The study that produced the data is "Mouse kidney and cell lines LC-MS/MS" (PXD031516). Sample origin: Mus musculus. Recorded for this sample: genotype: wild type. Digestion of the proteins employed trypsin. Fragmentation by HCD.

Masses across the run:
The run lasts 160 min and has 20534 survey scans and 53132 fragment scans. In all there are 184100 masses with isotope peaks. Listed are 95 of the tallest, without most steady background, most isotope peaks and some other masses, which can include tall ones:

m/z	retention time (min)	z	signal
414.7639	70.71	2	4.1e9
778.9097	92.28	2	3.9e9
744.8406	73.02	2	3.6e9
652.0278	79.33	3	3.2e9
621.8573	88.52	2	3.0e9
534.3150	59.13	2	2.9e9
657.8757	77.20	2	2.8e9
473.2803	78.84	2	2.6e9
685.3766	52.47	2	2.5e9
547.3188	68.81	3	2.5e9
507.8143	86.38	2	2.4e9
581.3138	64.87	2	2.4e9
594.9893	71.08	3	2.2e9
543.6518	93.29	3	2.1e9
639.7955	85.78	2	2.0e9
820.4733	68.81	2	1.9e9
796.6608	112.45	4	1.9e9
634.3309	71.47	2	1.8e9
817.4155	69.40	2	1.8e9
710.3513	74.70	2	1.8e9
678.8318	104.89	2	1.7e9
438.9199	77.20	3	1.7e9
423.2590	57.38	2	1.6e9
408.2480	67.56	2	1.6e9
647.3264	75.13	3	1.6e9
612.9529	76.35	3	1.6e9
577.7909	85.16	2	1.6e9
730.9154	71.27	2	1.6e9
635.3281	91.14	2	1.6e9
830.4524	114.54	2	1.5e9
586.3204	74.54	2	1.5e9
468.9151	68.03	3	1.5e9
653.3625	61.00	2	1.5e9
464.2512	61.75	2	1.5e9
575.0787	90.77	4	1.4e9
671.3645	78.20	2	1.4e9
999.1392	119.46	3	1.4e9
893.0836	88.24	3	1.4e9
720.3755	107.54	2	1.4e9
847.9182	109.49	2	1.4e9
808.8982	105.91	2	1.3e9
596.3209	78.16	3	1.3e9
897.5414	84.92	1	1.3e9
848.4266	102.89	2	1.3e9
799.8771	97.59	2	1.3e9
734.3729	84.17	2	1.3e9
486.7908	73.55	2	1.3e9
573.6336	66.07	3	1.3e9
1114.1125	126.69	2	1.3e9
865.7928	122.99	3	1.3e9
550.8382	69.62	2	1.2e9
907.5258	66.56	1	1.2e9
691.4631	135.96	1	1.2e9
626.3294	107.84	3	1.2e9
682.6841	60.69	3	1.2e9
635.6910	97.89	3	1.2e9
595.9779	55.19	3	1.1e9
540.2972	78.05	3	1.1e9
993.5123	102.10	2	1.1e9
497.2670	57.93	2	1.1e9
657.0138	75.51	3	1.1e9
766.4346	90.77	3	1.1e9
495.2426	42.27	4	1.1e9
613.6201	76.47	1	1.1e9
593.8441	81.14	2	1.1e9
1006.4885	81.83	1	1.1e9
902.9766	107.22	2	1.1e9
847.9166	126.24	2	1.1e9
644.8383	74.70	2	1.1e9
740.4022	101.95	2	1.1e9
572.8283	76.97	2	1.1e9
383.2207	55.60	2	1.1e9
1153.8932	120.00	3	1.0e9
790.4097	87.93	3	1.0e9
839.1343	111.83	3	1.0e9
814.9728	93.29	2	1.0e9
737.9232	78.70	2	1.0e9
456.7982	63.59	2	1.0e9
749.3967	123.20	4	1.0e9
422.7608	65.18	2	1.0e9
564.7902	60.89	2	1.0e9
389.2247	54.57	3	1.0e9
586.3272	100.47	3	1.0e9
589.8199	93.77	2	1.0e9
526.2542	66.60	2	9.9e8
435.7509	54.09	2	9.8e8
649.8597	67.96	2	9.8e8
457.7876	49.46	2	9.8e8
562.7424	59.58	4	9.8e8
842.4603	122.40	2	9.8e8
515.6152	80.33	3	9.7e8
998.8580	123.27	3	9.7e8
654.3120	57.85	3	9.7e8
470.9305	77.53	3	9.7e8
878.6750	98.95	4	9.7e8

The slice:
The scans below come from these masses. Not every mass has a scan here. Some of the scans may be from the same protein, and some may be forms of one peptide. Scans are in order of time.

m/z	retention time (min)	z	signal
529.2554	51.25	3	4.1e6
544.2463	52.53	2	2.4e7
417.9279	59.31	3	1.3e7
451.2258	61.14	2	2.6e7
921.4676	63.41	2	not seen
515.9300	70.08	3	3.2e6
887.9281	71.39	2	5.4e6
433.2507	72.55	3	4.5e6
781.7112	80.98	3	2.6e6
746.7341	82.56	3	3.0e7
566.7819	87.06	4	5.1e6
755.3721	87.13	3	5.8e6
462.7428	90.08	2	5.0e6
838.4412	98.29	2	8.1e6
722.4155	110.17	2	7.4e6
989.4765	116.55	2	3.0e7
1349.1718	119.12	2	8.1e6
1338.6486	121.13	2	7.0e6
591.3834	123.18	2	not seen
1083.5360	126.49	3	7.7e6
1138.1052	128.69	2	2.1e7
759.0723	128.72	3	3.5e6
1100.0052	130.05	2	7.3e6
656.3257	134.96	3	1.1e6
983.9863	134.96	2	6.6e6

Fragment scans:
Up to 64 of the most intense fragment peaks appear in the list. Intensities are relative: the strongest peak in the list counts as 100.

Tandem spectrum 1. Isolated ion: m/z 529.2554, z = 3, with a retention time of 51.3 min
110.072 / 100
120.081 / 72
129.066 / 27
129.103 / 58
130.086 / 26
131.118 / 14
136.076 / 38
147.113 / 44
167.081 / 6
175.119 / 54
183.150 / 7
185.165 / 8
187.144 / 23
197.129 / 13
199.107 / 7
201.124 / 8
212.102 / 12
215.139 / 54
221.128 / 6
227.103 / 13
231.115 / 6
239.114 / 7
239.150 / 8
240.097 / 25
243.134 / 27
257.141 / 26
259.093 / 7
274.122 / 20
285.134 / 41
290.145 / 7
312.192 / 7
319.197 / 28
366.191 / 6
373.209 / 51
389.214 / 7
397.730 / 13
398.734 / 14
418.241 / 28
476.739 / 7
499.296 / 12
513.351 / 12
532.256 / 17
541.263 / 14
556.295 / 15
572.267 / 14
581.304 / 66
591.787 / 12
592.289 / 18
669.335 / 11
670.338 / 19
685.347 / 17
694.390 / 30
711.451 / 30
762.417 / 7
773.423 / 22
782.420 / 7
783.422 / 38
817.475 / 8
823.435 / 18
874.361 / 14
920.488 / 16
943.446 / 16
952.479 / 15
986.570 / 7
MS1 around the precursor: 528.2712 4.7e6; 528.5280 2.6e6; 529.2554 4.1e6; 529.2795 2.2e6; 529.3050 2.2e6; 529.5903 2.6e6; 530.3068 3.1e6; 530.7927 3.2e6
Peptide call: QQFTEEEIYKDR, 0.99
Protein: RNA polymerase II-associated factor 1 homolog (Paf1, Q8K2T8)
Fragment ions: Imm-F 120.081 | Imm-Y 136.076 | y(1) 175.119 | b(2)-H2O 239.114 | b(2)-NH3 240.097 | y(2) 290.145 | y(3) 418.241 | y(7)++ 476.739 | y(8)-H2O++ 532.256 | y(8)++ 541.263 | y(4) 581.304 | y(9)++ 591.787 | y(9)++ M+1 592.289 | y(5) 694.390 | y(6) 823.435 | b(7)-H2O 874.361 | y(7) 952.479

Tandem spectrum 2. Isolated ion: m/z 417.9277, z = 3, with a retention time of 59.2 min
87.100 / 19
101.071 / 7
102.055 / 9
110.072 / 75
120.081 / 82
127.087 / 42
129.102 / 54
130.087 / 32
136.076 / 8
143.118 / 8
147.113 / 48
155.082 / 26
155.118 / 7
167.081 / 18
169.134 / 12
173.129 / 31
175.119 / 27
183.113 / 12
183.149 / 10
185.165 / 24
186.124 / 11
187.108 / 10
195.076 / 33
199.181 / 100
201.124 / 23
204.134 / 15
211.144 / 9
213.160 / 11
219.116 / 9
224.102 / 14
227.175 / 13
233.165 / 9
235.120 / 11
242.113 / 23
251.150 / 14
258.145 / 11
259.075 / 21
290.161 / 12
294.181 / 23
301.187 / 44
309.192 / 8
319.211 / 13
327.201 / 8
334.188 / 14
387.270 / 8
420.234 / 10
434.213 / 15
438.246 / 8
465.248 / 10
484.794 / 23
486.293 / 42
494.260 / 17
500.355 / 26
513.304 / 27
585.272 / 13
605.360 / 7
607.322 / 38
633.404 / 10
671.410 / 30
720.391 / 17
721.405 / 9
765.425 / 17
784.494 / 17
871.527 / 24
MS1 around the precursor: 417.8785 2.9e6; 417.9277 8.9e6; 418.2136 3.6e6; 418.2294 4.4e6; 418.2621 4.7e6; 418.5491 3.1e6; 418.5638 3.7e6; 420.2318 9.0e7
Peptide call: LIGPSLGKPLEK, 0.99
Protein: Rab3 GTPase-activating protein catalytic subunit (Rab3gap1, Q80UJ7)
Fragment ions: Imm-E 102.055 | y(1)-H2O 129.102 | y(1)-NH3 130.087 | y(1) 147.113 | a(2) 199.181 | int. GPS-H2O 224.102 | b(2) 227.175 | int. GPS 242.113 | y(2)-H2O 258.145 | y(6)-H2O++ 327.201 | y(9)++ 484.794 | y(4) 486.293 | y(10)++ 513.304 | y(6) 671.410 | y(7) 784.494 | y(8) 871.527

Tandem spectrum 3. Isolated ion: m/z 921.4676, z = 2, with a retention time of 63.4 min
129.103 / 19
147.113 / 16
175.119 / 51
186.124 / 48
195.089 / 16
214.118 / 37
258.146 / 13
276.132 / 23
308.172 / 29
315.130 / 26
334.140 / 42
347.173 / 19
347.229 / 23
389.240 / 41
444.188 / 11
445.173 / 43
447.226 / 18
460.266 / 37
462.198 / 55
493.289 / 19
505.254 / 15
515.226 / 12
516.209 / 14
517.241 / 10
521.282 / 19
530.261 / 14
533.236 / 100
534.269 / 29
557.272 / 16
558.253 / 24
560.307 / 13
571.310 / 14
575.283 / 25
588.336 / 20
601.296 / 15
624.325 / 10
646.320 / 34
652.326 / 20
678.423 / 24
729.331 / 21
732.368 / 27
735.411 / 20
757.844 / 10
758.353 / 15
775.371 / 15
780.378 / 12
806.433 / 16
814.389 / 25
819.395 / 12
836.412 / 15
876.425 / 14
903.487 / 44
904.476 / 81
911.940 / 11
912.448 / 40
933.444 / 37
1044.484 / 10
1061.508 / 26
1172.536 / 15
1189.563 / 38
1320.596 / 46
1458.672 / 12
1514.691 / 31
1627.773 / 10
Peptide call: VAHGTLSDSALDAVETQK, 0.90
Protein: Germinal-center associated nuclear protein (Mcm3ap, Q9WUU9)
Fragment ions: y(1)-H2O 129.103 | y(1) 147.113 | y(2)-NH3 258.146 | b(3) 308.172 | y(4) 505.254 | b(12)-H2O++ 575.283 | b(16)-H2O++ 775.371 | y(16)++ 836.412 | y(8) 903.487 | precursor-H2O++ 912.448

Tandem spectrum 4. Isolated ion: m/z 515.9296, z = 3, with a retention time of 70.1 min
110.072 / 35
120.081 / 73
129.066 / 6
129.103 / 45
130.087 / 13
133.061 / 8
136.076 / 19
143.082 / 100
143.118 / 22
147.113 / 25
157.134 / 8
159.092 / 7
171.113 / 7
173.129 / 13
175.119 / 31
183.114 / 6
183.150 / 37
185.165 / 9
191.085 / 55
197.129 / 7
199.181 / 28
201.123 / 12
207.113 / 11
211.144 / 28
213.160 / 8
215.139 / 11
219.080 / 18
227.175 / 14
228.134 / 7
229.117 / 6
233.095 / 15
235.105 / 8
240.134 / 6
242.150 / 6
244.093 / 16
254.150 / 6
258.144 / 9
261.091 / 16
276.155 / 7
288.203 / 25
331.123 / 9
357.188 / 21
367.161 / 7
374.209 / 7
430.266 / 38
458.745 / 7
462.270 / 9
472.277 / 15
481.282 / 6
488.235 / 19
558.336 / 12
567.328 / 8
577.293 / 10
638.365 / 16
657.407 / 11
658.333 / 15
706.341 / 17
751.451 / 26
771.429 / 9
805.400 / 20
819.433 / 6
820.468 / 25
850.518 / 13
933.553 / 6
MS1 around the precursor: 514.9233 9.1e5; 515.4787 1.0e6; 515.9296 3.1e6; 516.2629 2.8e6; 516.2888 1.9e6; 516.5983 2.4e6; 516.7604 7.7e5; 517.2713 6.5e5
Peptide call: SMFSDQVLAHPSVK, 0.99
Protein: Tuftelin-interacting protein 11 (Tfip11, Q9ERA6)
Fragment ions: Imm-H 110.072 | Imm-F 120.081 | y(1)-H2O 129.103 | y(1)-NH3 130.087 | y(1) 147.113 | a(2) 191.085 | b(2) 219.080 | int. SDQ 331.123 | y(4) 430.266 | y(9)-NH3++ 481.282 | y(5) 567.328 | y(6) 638.365 | y(7) 751.451 | y(8) 850.518

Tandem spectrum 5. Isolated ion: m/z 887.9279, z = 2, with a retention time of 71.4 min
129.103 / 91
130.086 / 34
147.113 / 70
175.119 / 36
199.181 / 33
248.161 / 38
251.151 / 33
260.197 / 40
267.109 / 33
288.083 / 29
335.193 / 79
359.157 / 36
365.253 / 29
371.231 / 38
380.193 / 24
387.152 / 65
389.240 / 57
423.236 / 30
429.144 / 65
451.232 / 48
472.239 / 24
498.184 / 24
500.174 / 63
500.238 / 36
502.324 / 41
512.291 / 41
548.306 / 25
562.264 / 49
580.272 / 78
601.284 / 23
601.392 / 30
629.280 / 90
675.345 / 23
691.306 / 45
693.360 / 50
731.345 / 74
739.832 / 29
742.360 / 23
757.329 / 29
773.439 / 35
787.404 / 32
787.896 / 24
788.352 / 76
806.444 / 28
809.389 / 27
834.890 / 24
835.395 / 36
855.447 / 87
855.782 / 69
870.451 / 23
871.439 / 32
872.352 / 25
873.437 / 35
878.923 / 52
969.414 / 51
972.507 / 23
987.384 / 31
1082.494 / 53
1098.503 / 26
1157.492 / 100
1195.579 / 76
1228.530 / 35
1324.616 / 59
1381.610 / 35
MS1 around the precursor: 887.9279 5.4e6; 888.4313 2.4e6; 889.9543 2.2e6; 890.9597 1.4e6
Peptide call: EALHELLC[Carbamidomethyl]C[Carbamidomethyl]TNVSTK, 0.99
Protein: Integrator complex subunit 4 (Ints4, Q8CIM8)
Fragment ions: y(1)-H2O 129.103 | y(1)-NH3 130.086 | y(1) 147.113 | y(2) 248.161 | y(3) 335.193 | int. LHE 380.193 | a(4) 423.236 | b(4) 451.232 | y(5) 548.306 | b(5)-H2O 562.264 | b(5) 580.272 | b(6)-H2O 675.345 | b(6) 693.360 | y(12)++ 731.345 | y(13)++ 787.896 | b(7) 806.444 | y(7) 809.389 | precursor-H2O++ 878.923 | y(8) 969.414 | y(9) 1082.494 | y(10) 1195.579 | y(11) 1324.616

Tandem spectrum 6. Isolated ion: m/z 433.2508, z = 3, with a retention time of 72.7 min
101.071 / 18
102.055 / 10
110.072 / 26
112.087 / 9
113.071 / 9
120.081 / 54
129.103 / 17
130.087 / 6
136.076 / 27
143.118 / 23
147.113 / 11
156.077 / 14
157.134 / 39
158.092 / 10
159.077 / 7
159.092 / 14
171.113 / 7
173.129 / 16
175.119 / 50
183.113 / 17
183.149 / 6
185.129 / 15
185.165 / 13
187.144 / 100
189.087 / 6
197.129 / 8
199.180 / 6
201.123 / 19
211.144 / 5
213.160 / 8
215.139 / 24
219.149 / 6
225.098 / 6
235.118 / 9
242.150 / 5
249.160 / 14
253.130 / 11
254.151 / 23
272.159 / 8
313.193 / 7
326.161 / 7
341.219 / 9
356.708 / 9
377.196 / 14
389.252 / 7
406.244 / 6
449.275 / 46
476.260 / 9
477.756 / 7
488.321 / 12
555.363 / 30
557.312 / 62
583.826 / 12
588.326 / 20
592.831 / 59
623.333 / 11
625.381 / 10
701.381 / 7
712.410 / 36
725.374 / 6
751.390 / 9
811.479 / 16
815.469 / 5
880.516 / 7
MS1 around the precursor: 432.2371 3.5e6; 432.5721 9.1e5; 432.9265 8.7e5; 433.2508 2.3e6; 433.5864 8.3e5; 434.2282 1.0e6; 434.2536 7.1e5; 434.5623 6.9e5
Peptide call: LASEWRPLLGR, 0.99
Protein: tRNA (32-2'-O)-methyltransferase regulator THADA (Thada, A8C756)
Fragment ions: Imm-E 102.055 | Imm-R-NH3 112.087 | a(2) 157.134 | y(1)-NH3 158.092 | Imm-W 159.092 | y(1) 175.119 | b(2) 185.129 | b(3)-H2O 254.151 | b(3) 272.159 | y(7)++ 449.275 | y(5) 555.363 | y(9)++ 557.312 | y(10)-H2O++ 583.826 | y(10)++ 592.831 | b(6)-H2O 725.374 | y(7)-NH3 880.516
Likely also present: TLGTLVSHVTLR [z=3] - b(2) 215.139 | y(3) 389.252 | y(4) 488.321 | y(5) 625.381 | y(6) 712.410 | y(7) 811.479

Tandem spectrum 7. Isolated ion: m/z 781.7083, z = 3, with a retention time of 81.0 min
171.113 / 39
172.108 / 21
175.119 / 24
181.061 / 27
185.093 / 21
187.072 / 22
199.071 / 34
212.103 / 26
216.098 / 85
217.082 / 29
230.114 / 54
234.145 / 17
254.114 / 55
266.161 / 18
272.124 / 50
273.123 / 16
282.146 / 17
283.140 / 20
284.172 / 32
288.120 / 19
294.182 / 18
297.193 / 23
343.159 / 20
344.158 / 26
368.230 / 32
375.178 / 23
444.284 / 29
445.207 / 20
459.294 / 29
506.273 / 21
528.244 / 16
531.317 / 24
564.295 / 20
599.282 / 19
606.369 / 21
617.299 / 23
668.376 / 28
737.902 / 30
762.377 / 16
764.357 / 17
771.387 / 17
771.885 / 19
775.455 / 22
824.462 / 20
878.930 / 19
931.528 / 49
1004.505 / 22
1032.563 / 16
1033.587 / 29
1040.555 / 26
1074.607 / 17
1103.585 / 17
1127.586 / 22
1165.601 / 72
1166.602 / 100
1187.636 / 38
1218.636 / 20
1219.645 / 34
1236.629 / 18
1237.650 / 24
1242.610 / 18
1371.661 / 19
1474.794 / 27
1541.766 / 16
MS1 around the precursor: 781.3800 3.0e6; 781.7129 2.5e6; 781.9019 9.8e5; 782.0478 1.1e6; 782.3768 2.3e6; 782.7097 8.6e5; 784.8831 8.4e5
Peptide call: LGESEASQGIEDSPFQHSPLSK, 0.99
Protein: Germinal-center associated nuclear protein (Mcm3ap, Q9WUU9)
Fragment ions: b(2) 171.113 | y(2) 234.145 | y(5)++ 266.161 | b(3)-H2O 282.146 | y(4) 444.284 | y(5) 531.317 | y(10)++ 564.295 | y(6) 668.376 | y(14)-H2O++ 762.377 | y(14)++ 771.387 | y(14)++ M+1 771.885 | y(16)++ 878.930 | y(9) 1040.555 | y(10) 1127.586 | y(11) 1242.610 | y(12) 1371.661 | y(14) 1541.766

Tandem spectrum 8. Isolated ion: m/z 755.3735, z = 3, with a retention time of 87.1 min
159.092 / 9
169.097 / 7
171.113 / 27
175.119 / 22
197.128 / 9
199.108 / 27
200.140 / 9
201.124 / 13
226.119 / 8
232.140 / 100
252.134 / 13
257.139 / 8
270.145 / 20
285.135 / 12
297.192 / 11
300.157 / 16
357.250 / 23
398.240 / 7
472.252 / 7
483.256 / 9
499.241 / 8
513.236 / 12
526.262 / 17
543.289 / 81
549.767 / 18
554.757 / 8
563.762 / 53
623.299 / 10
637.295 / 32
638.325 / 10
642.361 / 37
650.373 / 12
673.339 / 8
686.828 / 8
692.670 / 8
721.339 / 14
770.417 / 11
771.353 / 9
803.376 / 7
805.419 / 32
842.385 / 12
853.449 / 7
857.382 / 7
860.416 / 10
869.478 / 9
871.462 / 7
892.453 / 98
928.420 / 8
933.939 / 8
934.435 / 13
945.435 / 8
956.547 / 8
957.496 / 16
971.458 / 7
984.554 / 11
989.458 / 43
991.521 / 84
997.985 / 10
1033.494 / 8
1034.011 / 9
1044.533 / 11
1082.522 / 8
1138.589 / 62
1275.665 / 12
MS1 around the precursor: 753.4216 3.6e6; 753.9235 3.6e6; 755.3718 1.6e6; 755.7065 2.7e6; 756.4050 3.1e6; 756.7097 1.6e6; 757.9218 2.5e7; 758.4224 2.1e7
Peptide call: TPAKEEDAFHFVSYVPVN[Deamidated]GR, 0.98
Protein: Ubiquitin carboxyl-terminal hydrolase isozyme L5 (Uchl5, Q9WUP7)
Fragment ions: int. PA 169.097 | a(2) 171.113 | y(1) 175.119 | int. VP 197.128 | b(2) 199.108 | int. AK 200.140 | y(2) 232.140 | b(3)-H2O 252.134 | int. FH-CO 257.139 | b(3) 270.145 | int. FH 285.135 | int. PAK 297.192 | b(4) 398.240 | y(5)-NH3 526.262 | y(5) 543.289 | b(10)-H2O++ 554.757 | b(10)++ 563.762 | b(11)++ 637.295 | y(11)++ 638.325 | y(6) 642.361 | b(12)++ 686.828 | b(13)-H2O++ 721.339 | b(7) 771.353 | y(7) 805.419 | b(8) 842.385 | y(15)-H2O++ 860.416 | y(8) 892.453 | y(16)++ 933.939 | y(16)++ M+1 934.435 | b(9) 989.458 | y(9) 991.521 | y(17)++ 997.985 | y(18)++ 1033.494 | y(10) 1138.589

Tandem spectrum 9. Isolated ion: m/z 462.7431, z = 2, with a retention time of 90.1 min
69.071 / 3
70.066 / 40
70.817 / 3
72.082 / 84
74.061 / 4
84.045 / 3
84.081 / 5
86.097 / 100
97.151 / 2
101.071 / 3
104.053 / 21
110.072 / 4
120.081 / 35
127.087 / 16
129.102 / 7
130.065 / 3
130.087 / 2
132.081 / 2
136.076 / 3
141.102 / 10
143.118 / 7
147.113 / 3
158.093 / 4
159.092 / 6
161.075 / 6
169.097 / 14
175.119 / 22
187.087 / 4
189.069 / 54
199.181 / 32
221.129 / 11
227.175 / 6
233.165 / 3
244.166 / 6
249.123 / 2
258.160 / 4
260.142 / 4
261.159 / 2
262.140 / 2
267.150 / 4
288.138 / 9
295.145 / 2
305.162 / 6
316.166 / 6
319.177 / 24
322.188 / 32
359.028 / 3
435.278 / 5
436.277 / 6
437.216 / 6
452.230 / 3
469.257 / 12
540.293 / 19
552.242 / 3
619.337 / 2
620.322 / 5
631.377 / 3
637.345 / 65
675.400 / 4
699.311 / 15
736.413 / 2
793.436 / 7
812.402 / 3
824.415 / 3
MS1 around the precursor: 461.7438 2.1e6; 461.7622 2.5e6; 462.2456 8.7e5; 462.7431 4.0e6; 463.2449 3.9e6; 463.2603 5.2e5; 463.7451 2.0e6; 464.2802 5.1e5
Peptide call: MGVPAFFR, 0.99
Protein: 5'-3' exoribonuclease 2 (Xrn2, Q9DBR1)
Fragment ions: Imm-P 70.066 | Imm-V 72.082 | Imm-M 104.053 | Imm-F 120.081 | int. PA-CO 141.102 | y(1)-NH3 158.093 | a(2) 161.075 | int. PA 169.097 | y(1) 175.119 | b(2) 189.069 | a(3) 260.142 | y(4)-NH3++ 262.140 | int. FF-CO 267.150 | b(3) 288.138 | int. FF 295.145 | y(2)-NH3 305.162 | int. PAF 316.166 | y(5)++ 319.177 | y(2) 322.188 | y(3)-NH3 452.230 | y(3) 469.257 | y(4) 540.293 | y(5)-NH3 620.322 | y(5) 637.345 | y(6) 736.413 | y(7) 793.436

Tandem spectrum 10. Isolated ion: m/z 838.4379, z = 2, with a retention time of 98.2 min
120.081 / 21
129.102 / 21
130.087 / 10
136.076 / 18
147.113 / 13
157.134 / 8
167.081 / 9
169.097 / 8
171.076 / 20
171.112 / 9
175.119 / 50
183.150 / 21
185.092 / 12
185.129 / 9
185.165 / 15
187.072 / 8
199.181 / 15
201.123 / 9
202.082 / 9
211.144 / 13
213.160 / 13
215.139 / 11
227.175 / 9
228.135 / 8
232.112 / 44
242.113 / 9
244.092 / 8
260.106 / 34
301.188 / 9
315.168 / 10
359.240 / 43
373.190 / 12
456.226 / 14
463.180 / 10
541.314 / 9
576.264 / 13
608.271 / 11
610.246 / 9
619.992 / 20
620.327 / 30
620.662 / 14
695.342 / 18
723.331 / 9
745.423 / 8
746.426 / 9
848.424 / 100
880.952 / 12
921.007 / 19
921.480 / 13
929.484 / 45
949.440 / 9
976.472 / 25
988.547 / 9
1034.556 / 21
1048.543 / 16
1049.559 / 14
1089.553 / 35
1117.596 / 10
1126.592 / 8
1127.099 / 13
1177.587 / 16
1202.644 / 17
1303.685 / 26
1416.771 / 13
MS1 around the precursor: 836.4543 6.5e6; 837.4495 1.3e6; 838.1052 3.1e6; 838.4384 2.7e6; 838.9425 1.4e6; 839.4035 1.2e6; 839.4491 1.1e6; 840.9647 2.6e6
Peptide call: C[Carbamidomethyl]VLTLLQSEEQTVR, 0.99
Protein: tRNA (32-2'-O)-methyltransferase regulator THADA (Thada, A8C756)
Fragment ions: y(1) 175.119 | a(2) 232.112 | b(2) 260.106 | b(3) 373.190 | b(4)-H2O 456.226 | y(8) 976.472 | y(9) 1089.553 | y(10) 1202.644 | y(11) 1303.685 | y(12) 1416.771

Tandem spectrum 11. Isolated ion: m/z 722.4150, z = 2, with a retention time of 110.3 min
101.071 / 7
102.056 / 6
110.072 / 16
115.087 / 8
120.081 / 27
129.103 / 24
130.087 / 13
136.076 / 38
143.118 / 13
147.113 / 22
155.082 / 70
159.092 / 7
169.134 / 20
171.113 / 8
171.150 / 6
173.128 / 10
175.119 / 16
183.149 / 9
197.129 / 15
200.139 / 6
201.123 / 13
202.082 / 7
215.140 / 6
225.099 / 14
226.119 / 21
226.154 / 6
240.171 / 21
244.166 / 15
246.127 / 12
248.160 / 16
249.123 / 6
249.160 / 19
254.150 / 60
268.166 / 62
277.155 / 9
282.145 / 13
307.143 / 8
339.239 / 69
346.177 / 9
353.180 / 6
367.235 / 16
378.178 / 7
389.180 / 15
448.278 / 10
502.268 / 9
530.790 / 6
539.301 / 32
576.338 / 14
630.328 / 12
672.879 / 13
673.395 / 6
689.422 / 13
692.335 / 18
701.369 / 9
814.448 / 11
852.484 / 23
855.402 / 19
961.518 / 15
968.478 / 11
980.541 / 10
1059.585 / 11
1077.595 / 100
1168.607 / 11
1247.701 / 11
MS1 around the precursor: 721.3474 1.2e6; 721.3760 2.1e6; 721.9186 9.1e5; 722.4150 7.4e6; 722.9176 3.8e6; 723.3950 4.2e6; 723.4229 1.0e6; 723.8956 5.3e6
Peptide call: VPGLPQYLQSLTK, 0.99
Protein: tRNA (32-2'-O)-methyltransferase regulator THADA (Thada, A8C756)
Fragment ions: Imm-Q 101.071 | y(1)-H2O 129.103 | y(1)-NH3 130.087 | Imm-Y 136.076 | y(1) 147.113 | a(2) 169.134 | b(2) 197.129 | a(3) 226.154 | y(2) 248.160 | b(3) 254.150 | int. PGL 268.166 | a(4) 339.239 | b(4) 367.235 | int. PQY 389.180 | y(4) 448.278 | int. LPQY 502.268 | y(9)-NH3++ 530.790 | y(9)++ 539.301 | y(5) 576.338 | int. PQYLQ 630.328 | y(12)++ 672.879 | y(6) 689.422 | y(7) 852.484 | y(8) 980.541 | y(9)-H2O 1059.585 | y(9) 1077.595 | y(11) 1247.701

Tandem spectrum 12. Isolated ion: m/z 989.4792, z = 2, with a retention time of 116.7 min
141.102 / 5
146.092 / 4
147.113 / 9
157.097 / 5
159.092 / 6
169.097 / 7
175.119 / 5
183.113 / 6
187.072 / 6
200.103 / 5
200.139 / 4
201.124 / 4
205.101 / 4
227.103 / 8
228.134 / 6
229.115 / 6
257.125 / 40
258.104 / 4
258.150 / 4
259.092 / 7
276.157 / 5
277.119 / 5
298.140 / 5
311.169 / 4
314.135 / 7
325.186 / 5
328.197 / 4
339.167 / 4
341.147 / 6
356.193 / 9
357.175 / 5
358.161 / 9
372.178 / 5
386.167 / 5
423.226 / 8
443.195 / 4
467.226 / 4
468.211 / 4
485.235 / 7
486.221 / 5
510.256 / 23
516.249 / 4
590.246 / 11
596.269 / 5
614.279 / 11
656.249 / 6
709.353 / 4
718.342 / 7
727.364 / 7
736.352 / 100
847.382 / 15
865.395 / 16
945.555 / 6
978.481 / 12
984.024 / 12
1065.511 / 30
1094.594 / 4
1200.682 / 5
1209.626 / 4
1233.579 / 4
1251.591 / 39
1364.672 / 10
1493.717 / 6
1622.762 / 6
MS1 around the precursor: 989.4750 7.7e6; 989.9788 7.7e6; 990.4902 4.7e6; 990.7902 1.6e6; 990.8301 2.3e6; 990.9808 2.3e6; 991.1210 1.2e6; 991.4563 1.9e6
Peptide call: GAQVEEIWSLEPESFEK, 0.99
Protein: Ubiquitin carboxyl-terminal hydrolase isozyme L5 (Uchl5, Q9WUP7)
Fragment ions: y(1) 147.113 | Imm-W 159.092 | int. SL-H2O 183.113 | int. AQ 200.103 | int. QV-CO 200.139 | int. SL 201.124 | int. EP 227.103 | int. QV 228.134 | b(3) 257.125 | int. EE 259.092 | y(2) 276.157 | int. FE 277.119 | int. PES 314.135 | a(4) 328.197 | b(4)-NH3 339.167 | b(4) 356.193 | int. QVE 357.175 | int. VEE 358.161 | int. EEI 372.178 | y(3) 423.226 | b(5)-H2O 467.226 | b(5)-NH3 468.211 | b(5) 485.235 | int. QVEE 486.221 | y(4) 510.256 | int. EIWS 516.249 | int. PESFE 590.246 | b(6)-H2O 596.269 | b(6) 614.279 | b(7)-H2O 709.353 | y(6)-H2O 718.342 | b(7) 727.364 | y(6) 736.352 | y(7)-H2O 847.382 | y(7) 865.395 | y(8) 978.481 | y(9) 1065.511 | y(10)-H2O 1233.579 | y(10) 1251.591 | y(11) 1364.672 | y(12) 1493.717 | y(13) 1622.762

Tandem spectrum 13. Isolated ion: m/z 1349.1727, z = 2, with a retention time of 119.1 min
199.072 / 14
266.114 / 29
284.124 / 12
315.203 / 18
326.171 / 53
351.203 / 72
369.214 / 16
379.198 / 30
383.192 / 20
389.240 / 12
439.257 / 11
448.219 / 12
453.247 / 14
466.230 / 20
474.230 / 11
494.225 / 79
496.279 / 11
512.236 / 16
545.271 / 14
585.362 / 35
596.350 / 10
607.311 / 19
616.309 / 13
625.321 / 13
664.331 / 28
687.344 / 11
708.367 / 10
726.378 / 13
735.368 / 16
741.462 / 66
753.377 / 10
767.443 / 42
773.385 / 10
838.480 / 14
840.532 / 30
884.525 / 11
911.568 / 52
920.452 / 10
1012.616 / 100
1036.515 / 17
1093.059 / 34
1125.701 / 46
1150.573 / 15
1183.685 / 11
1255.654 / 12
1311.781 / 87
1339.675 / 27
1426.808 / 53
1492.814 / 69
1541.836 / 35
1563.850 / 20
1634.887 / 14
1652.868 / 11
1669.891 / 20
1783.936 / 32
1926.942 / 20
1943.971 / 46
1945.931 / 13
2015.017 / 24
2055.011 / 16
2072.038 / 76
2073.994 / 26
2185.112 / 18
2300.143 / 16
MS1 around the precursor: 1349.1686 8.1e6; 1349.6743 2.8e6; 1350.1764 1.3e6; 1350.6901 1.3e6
Peptide call: EGPIDLGAC[Carbamidomethyl]NQDDWITAVRPVIEK selected as M+1, 0.99
Protein: Ubiquitin carboxyl-terminal hydrolase isozyme L5 (Uchl5, Q9WUP7)
Fragment ions: b(3)-H2O 266.114 | b(3) 284.124 | int. PID 326.171 | b(4)-H2O 379.198 | int. GPID 383.192 | y(3) 389.240 | int. PIDL 439.257 | b(5)-H2O 494.225 | int. PIDLG 496.279 | b(5) 512.236 | y(5) 585.362 | b(6)-H2O 607.311 | b(6) 625.321 | b(7)-H2O 664.331 | b(8)-H2O 735.368 | y(6) 741.462 | b(8) 753.377 | y(7) 840.532 | y(8) 911.568 | y(9) 1012.616 | y(18)++ 1036.515 | y(19)++ 1093.059 | y(10) 1125.701 | y(20)++ 1150.573 | y(11) 1311.781 | precursor-H2O++ 1339.675 | y(12) 1426.808 | y(13) 1541.836 | y(14)-NH3 1652.868 | y(14) 1669.891 | y(15) 1783.936 | y(16)-NH3 1926.942 | y(16) 1943.971 | y(17) 2015.017 | y(18)-NH3 2055.011 | y(18) 2072.038 | y(19) 2185.112 | y(20) 2300.143

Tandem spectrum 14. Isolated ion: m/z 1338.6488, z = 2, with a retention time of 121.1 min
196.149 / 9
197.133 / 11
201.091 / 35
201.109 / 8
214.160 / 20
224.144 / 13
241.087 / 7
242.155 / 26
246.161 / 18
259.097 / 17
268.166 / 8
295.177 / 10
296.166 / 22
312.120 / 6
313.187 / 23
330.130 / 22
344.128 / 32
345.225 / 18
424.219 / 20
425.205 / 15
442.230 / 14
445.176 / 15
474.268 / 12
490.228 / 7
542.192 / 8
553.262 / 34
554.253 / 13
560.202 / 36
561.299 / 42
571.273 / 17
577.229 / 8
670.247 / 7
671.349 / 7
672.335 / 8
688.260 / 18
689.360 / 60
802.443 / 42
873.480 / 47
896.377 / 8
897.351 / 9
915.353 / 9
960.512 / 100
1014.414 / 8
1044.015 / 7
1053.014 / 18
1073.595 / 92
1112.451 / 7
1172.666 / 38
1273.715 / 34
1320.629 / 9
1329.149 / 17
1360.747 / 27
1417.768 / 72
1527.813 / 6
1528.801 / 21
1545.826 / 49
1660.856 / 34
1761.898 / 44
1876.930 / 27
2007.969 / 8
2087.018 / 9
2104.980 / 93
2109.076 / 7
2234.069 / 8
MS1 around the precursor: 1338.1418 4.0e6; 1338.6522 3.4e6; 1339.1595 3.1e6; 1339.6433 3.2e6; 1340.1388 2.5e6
Peptide call: QLAEEPMDTDQGSTVLSAIQSEVAR selected as M+1, 0.90
Fragment ions: b(3)-H2O 295.177 | int. AEE-H2O 312.120 | b(3) 313.187 | int. AEE 330.130 | int. PMD 344.128 | y(3) 345.225 | b(4)-H2O 424.219 | b(4)-NH3 425.205 | b(4) 442.230 | int. PMDT 445.176 | y(4) 474.268 | b(5)-H2O 553.262 | int. PMDTD 560.202 | y(5) 561.299 | b(5) 571.273 | y(6)-H2O 671.349 | y(6)-NH3 672.335 | int. PMDTDQ 688.260 | y(6) 689.360 | y(7) 802.443 | y(8) 873.480 | b(8)-H2O 896.377 | y(9) 960.512 | y(20)-H2O++ 1044.015 | y(20)++ 1053.014 | y(10) 1073.595 | b(10)-H2O 1112.451 | y(11) 1172.666 | y(12) 1273.715 | precursor-H2O++ 1329.149 | y(13) 1360.747 | y(14) 1417.768 | y(15)-H2O 1527.813 | y(15)-NH3 1528.801 | y(15) 1545.826 | y(16) 1660.856 | y(17) 1761.898 | y(18) 1876.930 | y(19) 2007.969 | y(20)-H2O 2087.018 | y(21) 2234.069

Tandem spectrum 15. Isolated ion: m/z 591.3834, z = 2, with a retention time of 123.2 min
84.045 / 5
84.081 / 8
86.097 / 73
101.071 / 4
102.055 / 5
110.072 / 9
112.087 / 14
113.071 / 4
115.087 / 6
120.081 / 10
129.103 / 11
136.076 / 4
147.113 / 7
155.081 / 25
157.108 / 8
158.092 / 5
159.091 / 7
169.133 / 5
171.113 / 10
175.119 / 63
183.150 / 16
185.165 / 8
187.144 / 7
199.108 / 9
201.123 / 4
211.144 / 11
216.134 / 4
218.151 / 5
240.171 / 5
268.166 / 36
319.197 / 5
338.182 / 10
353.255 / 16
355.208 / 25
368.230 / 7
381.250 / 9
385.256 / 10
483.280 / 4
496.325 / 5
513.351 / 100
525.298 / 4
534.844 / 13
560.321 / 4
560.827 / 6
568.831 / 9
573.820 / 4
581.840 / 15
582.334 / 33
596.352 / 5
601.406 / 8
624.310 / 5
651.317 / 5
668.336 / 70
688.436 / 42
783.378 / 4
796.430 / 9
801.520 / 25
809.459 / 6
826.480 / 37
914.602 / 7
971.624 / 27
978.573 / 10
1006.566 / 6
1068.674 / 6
Peptide call: LPGLISSLLLR, 0.99
Protein: tRNA (32-2'-O)-methyltransferase regulator THADA (Thada, A8C756)
Fragment ions: Imm-L/I 86.097 | Imm-R-NH3 112.087 | y(1)-H2O 157.108 | y(1)-NH3 158.092 | y(1) 175.119 | a(2) 183.150 | b(2) 211.144 | a(3) 240.171 | b(3) 268.166 | a(4) 353.255 | b(4) 381.250 | y(10)++ 534.844 | y(5) 601.406 | y(6) 688.436 | y(7) 801.520 | y(8) 914.602 | y(9) 971.624 | y(10) 1068.674

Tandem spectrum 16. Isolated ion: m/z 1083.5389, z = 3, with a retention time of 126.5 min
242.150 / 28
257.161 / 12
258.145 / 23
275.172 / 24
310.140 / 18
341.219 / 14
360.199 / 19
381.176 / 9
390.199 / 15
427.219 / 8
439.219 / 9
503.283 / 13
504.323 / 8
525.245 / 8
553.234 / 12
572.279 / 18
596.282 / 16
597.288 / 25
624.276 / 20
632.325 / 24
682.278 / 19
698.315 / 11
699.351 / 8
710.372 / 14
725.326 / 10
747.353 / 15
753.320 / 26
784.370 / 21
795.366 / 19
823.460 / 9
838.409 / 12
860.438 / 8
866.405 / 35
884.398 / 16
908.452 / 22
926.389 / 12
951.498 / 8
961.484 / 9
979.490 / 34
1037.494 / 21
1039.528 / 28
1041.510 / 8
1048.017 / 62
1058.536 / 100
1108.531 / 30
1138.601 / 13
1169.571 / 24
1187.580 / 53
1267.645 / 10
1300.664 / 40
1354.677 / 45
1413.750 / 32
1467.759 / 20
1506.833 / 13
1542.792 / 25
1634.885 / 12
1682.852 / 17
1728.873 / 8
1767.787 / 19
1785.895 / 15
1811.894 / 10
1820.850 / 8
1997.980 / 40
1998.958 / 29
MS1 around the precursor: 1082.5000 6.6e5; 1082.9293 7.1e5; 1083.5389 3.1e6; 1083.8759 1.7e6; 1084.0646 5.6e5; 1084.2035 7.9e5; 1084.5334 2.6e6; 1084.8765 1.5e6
Peptide call: VLQLGTLVDNLSIDPSSGDIWVGC[Carbamidomethyl]HPN[Deamidated]GQR, 0.60; something else, 0.40
Protein: Serum paraoxonase/arylesterase 2 (Pon2, Q62086), if the peptide is right
Fragment ions: b(3) 341.219 | y(3) 360.199 | y(5) 572.279 | y(16)++ 884.398 | y(8) 926.389 | y(16) 1767.787

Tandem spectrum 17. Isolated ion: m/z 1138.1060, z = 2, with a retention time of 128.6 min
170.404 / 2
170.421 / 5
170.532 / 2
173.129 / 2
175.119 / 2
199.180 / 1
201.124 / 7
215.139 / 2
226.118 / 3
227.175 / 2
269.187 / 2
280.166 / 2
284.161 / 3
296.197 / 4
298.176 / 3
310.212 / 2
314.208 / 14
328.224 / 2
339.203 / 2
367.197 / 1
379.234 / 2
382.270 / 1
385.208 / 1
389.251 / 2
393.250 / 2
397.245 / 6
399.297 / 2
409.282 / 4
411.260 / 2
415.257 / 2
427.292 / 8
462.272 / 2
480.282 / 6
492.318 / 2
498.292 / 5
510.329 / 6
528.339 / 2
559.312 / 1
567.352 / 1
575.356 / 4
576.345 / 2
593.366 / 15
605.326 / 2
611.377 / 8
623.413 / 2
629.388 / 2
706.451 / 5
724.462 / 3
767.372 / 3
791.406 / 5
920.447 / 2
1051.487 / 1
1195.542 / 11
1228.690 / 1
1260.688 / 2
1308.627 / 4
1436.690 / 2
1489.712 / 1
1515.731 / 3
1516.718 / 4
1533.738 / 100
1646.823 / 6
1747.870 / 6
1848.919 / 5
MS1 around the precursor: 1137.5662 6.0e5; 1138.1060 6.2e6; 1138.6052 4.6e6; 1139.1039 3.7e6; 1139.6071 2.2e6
Peptide call: SLLLTTIPQIGSMEWSETLR, 0.99
Protein: S-methyl-5'-thioadenosine phosphorylase (Mtap, Q9CQ65)
Fragment ions: a(2) 173.129 | y(1) 175.119 | int. LL-CO 199.180 | b(2) 201.124 | int. LT 215.139 | int. PQ 226.118 | int. LL 227.175 | b(3)-H2O 296.197 | int. LLT-H2O 310.212 | b(3) 314.208 | int. LLT 328.224 | int. IPQ 339.203 | y(3) 389.251 | a(4) 399.297 | b(4)-H2O 409.282 | b(4) 427.292 | b(5)-H2O 510.329 | b(5) 528.339 | y(5) 605.326 | b(6)-H2O 611.377 | b(6) 629.388 | b(7)-H2O 724.462 | y(13)++ 767.372 | y(6) 791.406 | y(7) 920.447 | y(8) 1051.487 | y(10) 1195.542 | y(11) 1308.627 | y(12) 1436.690 | y(13)-H2O 1515.731 | y(13)-NH3 1516.718 | y(13) 1533.738 | y(14) 1646.823 | y(15) 1747.870 | y(16) 1848.919

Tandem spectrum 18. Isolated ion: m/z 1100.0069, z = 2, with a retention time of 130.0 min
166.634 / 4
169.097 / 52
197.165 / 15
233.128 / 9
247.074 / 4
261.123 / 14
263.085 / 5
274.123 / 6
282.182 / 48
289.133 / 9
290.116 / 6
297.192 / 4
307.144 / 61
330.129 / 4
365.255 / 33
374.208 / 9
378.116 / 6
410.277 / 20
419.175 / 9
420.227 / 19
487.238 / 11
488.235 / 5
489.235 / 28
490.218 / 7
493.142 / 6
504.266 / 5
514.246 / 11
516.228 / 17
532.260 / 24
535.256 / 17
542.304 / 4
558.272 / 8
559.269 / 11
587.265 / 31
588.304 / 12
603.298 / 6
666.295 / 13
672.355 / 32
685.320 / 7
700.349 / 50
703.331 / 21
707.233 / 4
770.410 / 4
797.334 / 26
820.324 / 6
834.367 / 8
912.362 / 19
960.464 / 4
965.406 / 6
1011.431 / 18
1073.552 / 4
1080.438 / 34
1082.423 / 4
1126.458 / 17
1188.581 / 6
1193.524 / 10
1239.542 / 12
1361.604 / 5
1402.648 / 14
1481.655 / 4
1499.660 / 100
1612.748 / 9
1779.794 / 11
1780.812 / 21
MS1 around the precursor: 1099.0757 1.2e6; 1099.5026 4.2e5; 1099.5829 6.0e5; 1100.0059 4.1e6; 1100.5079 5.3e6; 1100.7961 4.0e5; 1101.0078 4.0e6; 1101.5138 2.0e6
Peptide call: C[Pyro-carbamidomethyl]FKPALPYLDVDMMDIC[Carbamidomethyl]K, 0.70; something else, 0.30
Protein: COP9 signalosome complex subunit 3 (Cops3, O88543), if the peptide is right
Fragment ions: int. PA 169.097 | int. PY-CO 233.128 | int. DM 247.074 | int. PY 261.123 | a(2) 263.085 | int. IC[Carbamidomethyl] 274.123 | int. PAL 282.182 | y(2)-H2O 289.133 | y(2)-NH3 290.116 | int. KPA 297.192 | y(2) 307.144 | int. DVD 330.129 | int. LPY 374.208 | int. DMM 378.116 | int. KPAL 410.277 | b(3) 419.175 | y(3) 420.227 | a(4) 488.235 | int. PYLD 489.235 | int. DMMD 493.142 | b(4) 516.228 | y(4) 535.256 | a(5) 559.269 | b(5) 587.265 | int. PYLDV 588.304 | y(5) 666.295 | a(6) 672.355 | b(6) 700.349 | int. PYLDVD 703.331 | y(6) 797.334 | y(7) 912.362 | b(8) 960.464 | y(8) 1011.431 | b(9) 1073.552 | y(9) 1126.458 | b(10) 1188.581 | y(10) 1239.542 | y(12)-H2O 1481.655 | y(12) 1499.660 | y(13) 1612.748 | b(15) 1779.794 | b(15) M+1 1780.812

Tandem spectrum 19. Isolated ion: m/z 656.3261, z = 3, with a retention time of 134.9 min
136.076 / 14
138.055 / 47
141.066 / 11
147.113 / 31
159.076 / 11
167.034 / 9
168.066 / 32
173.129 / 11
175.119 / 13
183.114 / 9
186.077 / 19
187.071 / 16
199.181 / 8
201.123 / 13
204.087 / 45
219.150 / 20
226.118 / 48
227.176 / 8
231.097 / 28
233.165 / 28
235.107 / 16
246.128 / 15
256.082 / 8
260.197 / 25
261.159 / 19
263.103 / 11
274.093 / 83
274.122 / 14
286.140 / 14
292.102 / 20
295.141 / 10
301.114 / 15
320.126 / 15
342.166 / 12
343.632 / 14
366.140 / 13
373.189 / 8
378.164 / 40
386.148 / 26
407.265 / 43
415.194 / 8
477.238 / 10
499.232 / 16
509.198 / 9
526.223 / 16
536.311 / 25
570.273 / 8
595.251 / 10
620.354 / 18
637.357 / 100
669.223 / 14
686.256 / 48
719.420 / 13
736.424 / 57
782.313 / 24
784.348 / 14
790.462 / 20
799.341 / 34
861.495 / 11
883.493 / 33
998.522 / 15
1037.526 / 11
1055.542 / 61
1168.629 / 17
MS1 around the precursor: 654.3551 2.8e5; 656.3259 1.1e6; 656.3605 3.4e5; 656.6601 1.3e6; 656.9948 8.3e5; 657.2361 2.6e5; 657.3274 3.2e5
Peptide call: ADNPQC[Carbamidomethyl]LLGDFVTEFLK, 0.99
Protein: Rab3 GTPase-activating protein catalytic subunit (Rab3gap1, Q80UJ7)
Fragment ions: y(1) 147.113 | a(2) 159.076 | int. VT-CO 173.129 | int. VT-H2O 183.114 | b(2) 187.071 | int. LL-CO 199.181 | int. VT 201.123 | int. PQ 226.118 | int. LL 227.176 | int. TE 231.097 | int. FL-CO 233.165 | int. DF-CO 235.107 | int. C[Carbamidomethyl]L-CO 246.128 | y(2) 260.197 | int. FL 261.159 | int. DF 263.103 | int. C[Carbamidomethyl]L 274.122 | int. LGD 286.140 | b(3) 301.114 | int. GDF 320.126 | int. TEF 378.164 | int. PQC[Carbamidomethyl] 386.148 | y(3) 407.265 | int. FVTE 477.238 | int. PQC[Carbamidomethyl]L 499.232 | b(5)-NH3 509.198 | b(5) 526.223 | y(4) 536.311 | y(5) 637.357 | b(6)-NH3 669.223 | b(6) 686.256 | y(6) 736.424 | b(7)-NH3 782.313 | b(7) 799.341 | y(7) 883.493 | y(8) 998.522 | y(9)-H2O 1037.526 | y(9) 1055.542 | y(10) 1168.629

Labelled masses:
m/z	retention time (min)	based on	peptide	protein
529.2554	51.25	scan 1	QQFTEEEIYKDR	Paf1
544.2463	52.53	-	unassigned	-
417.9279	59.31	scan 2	LIGPSLGKPLEK	Rab3gap1
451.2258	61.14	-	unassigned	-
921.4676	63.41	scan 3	VAHGTLSDSALDAVETQK	Mcm3ap
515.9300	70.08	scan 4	SMFSDQVLAHPSVK	Tfip11
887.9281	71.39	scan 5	EALHELLC[Carbamidomethyl]C[Carbamidomethyl]TNVSTK	Ints4
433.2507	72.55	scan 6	LASEWRPLLGR	Thada
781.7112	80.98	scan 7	LGESEASQGIEDSPFQHSPLSK	Mcm3ap
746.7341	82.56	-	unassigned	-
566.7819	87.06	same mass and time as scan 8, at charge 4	TPAKEEDAFHFVSYVPVN[Deamidated]GR	Uchl5
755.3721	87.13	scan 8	TPAKEEDAFHFVSYVPVN[Deamidated]GR	Uchl5
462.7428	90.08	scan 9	MGVPAFFR	Xrn2
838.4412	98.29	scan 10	C[Carbamidomethyl]VLTLLQSEEQTVR	Thada
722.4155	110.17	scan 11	VPGLPQYLQSLTK	Thada
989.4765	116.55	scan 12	GAQVEEIWSLEPESFEK	Uchl5
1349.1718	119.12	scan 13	EGPIDLGAC[Carbamidomethyl]NQDDWITAVRPVIEK selected as M+1	Uchl5
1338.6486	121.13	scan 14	QLAEEPMDTDQGSTVLSAIQSEVAR selected as M+1	-
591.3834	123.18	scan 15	LPGLISSLLLR	Thada
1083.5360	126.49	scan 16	VLQLGTLVDNLSIDPSSGDIWVGC[Carbamidomethyl]HPN[Deamidated]GQR (uncertain)	Pon2, if the peptide is right
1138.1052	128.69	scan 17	SLLLTTIPQIGSMEWSETLR	Mtap
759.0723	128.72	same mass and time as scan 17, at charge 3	SLLLTTIPQIGSMEWSETLR	Mtap
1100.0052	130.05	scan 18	C[Pyro-carbamidomethyl]FKPALPYLDVDMMDIC[Carbamidomethyl]K (uncertain)	Cops3, if the peptide is right
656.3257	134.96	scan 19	ADNPQC[Carbamidomethyl]LLGDFVTEFLK	Rab3gap1
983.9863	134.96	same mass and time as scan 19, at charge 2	ADNPQC[Carbamidomethyl]LLGDFVTEFLK	Rab3gap1

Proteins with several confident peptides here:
- Scans 2 and 19: 2 peptides of Rab3 GTPase-activating protein catalytic subunit (Rab3gap1, Q80UJ7). These scans cover residues 39-50 and 317-333 of its 981 residues.
- Scans 3 and 7: 2 peptides of Germinal-center associated nuclear protein (Mcm3ap, Q9WUU9). These scans cover residues 514-535 and 1423-1440 of its 1971 residues.
- Scans 6, 10, 11 and 15: 4 peptides of tRNA (32-2'-O)-methyltransferase regulator THADA (Thada, A8C756). These scans cover residues 269-279, 932-942, 1501-1513 and 1722-1735 of its 1938 residues.
- Scans 8, 12 and 13: 3 peptides of Ubiquitin carboxyl-terminal hydrolase isozyme L5 (Uchl5, Q9WUP7). These scans cover residues 29-45, 155-174 and 183-206 of its 329 residues.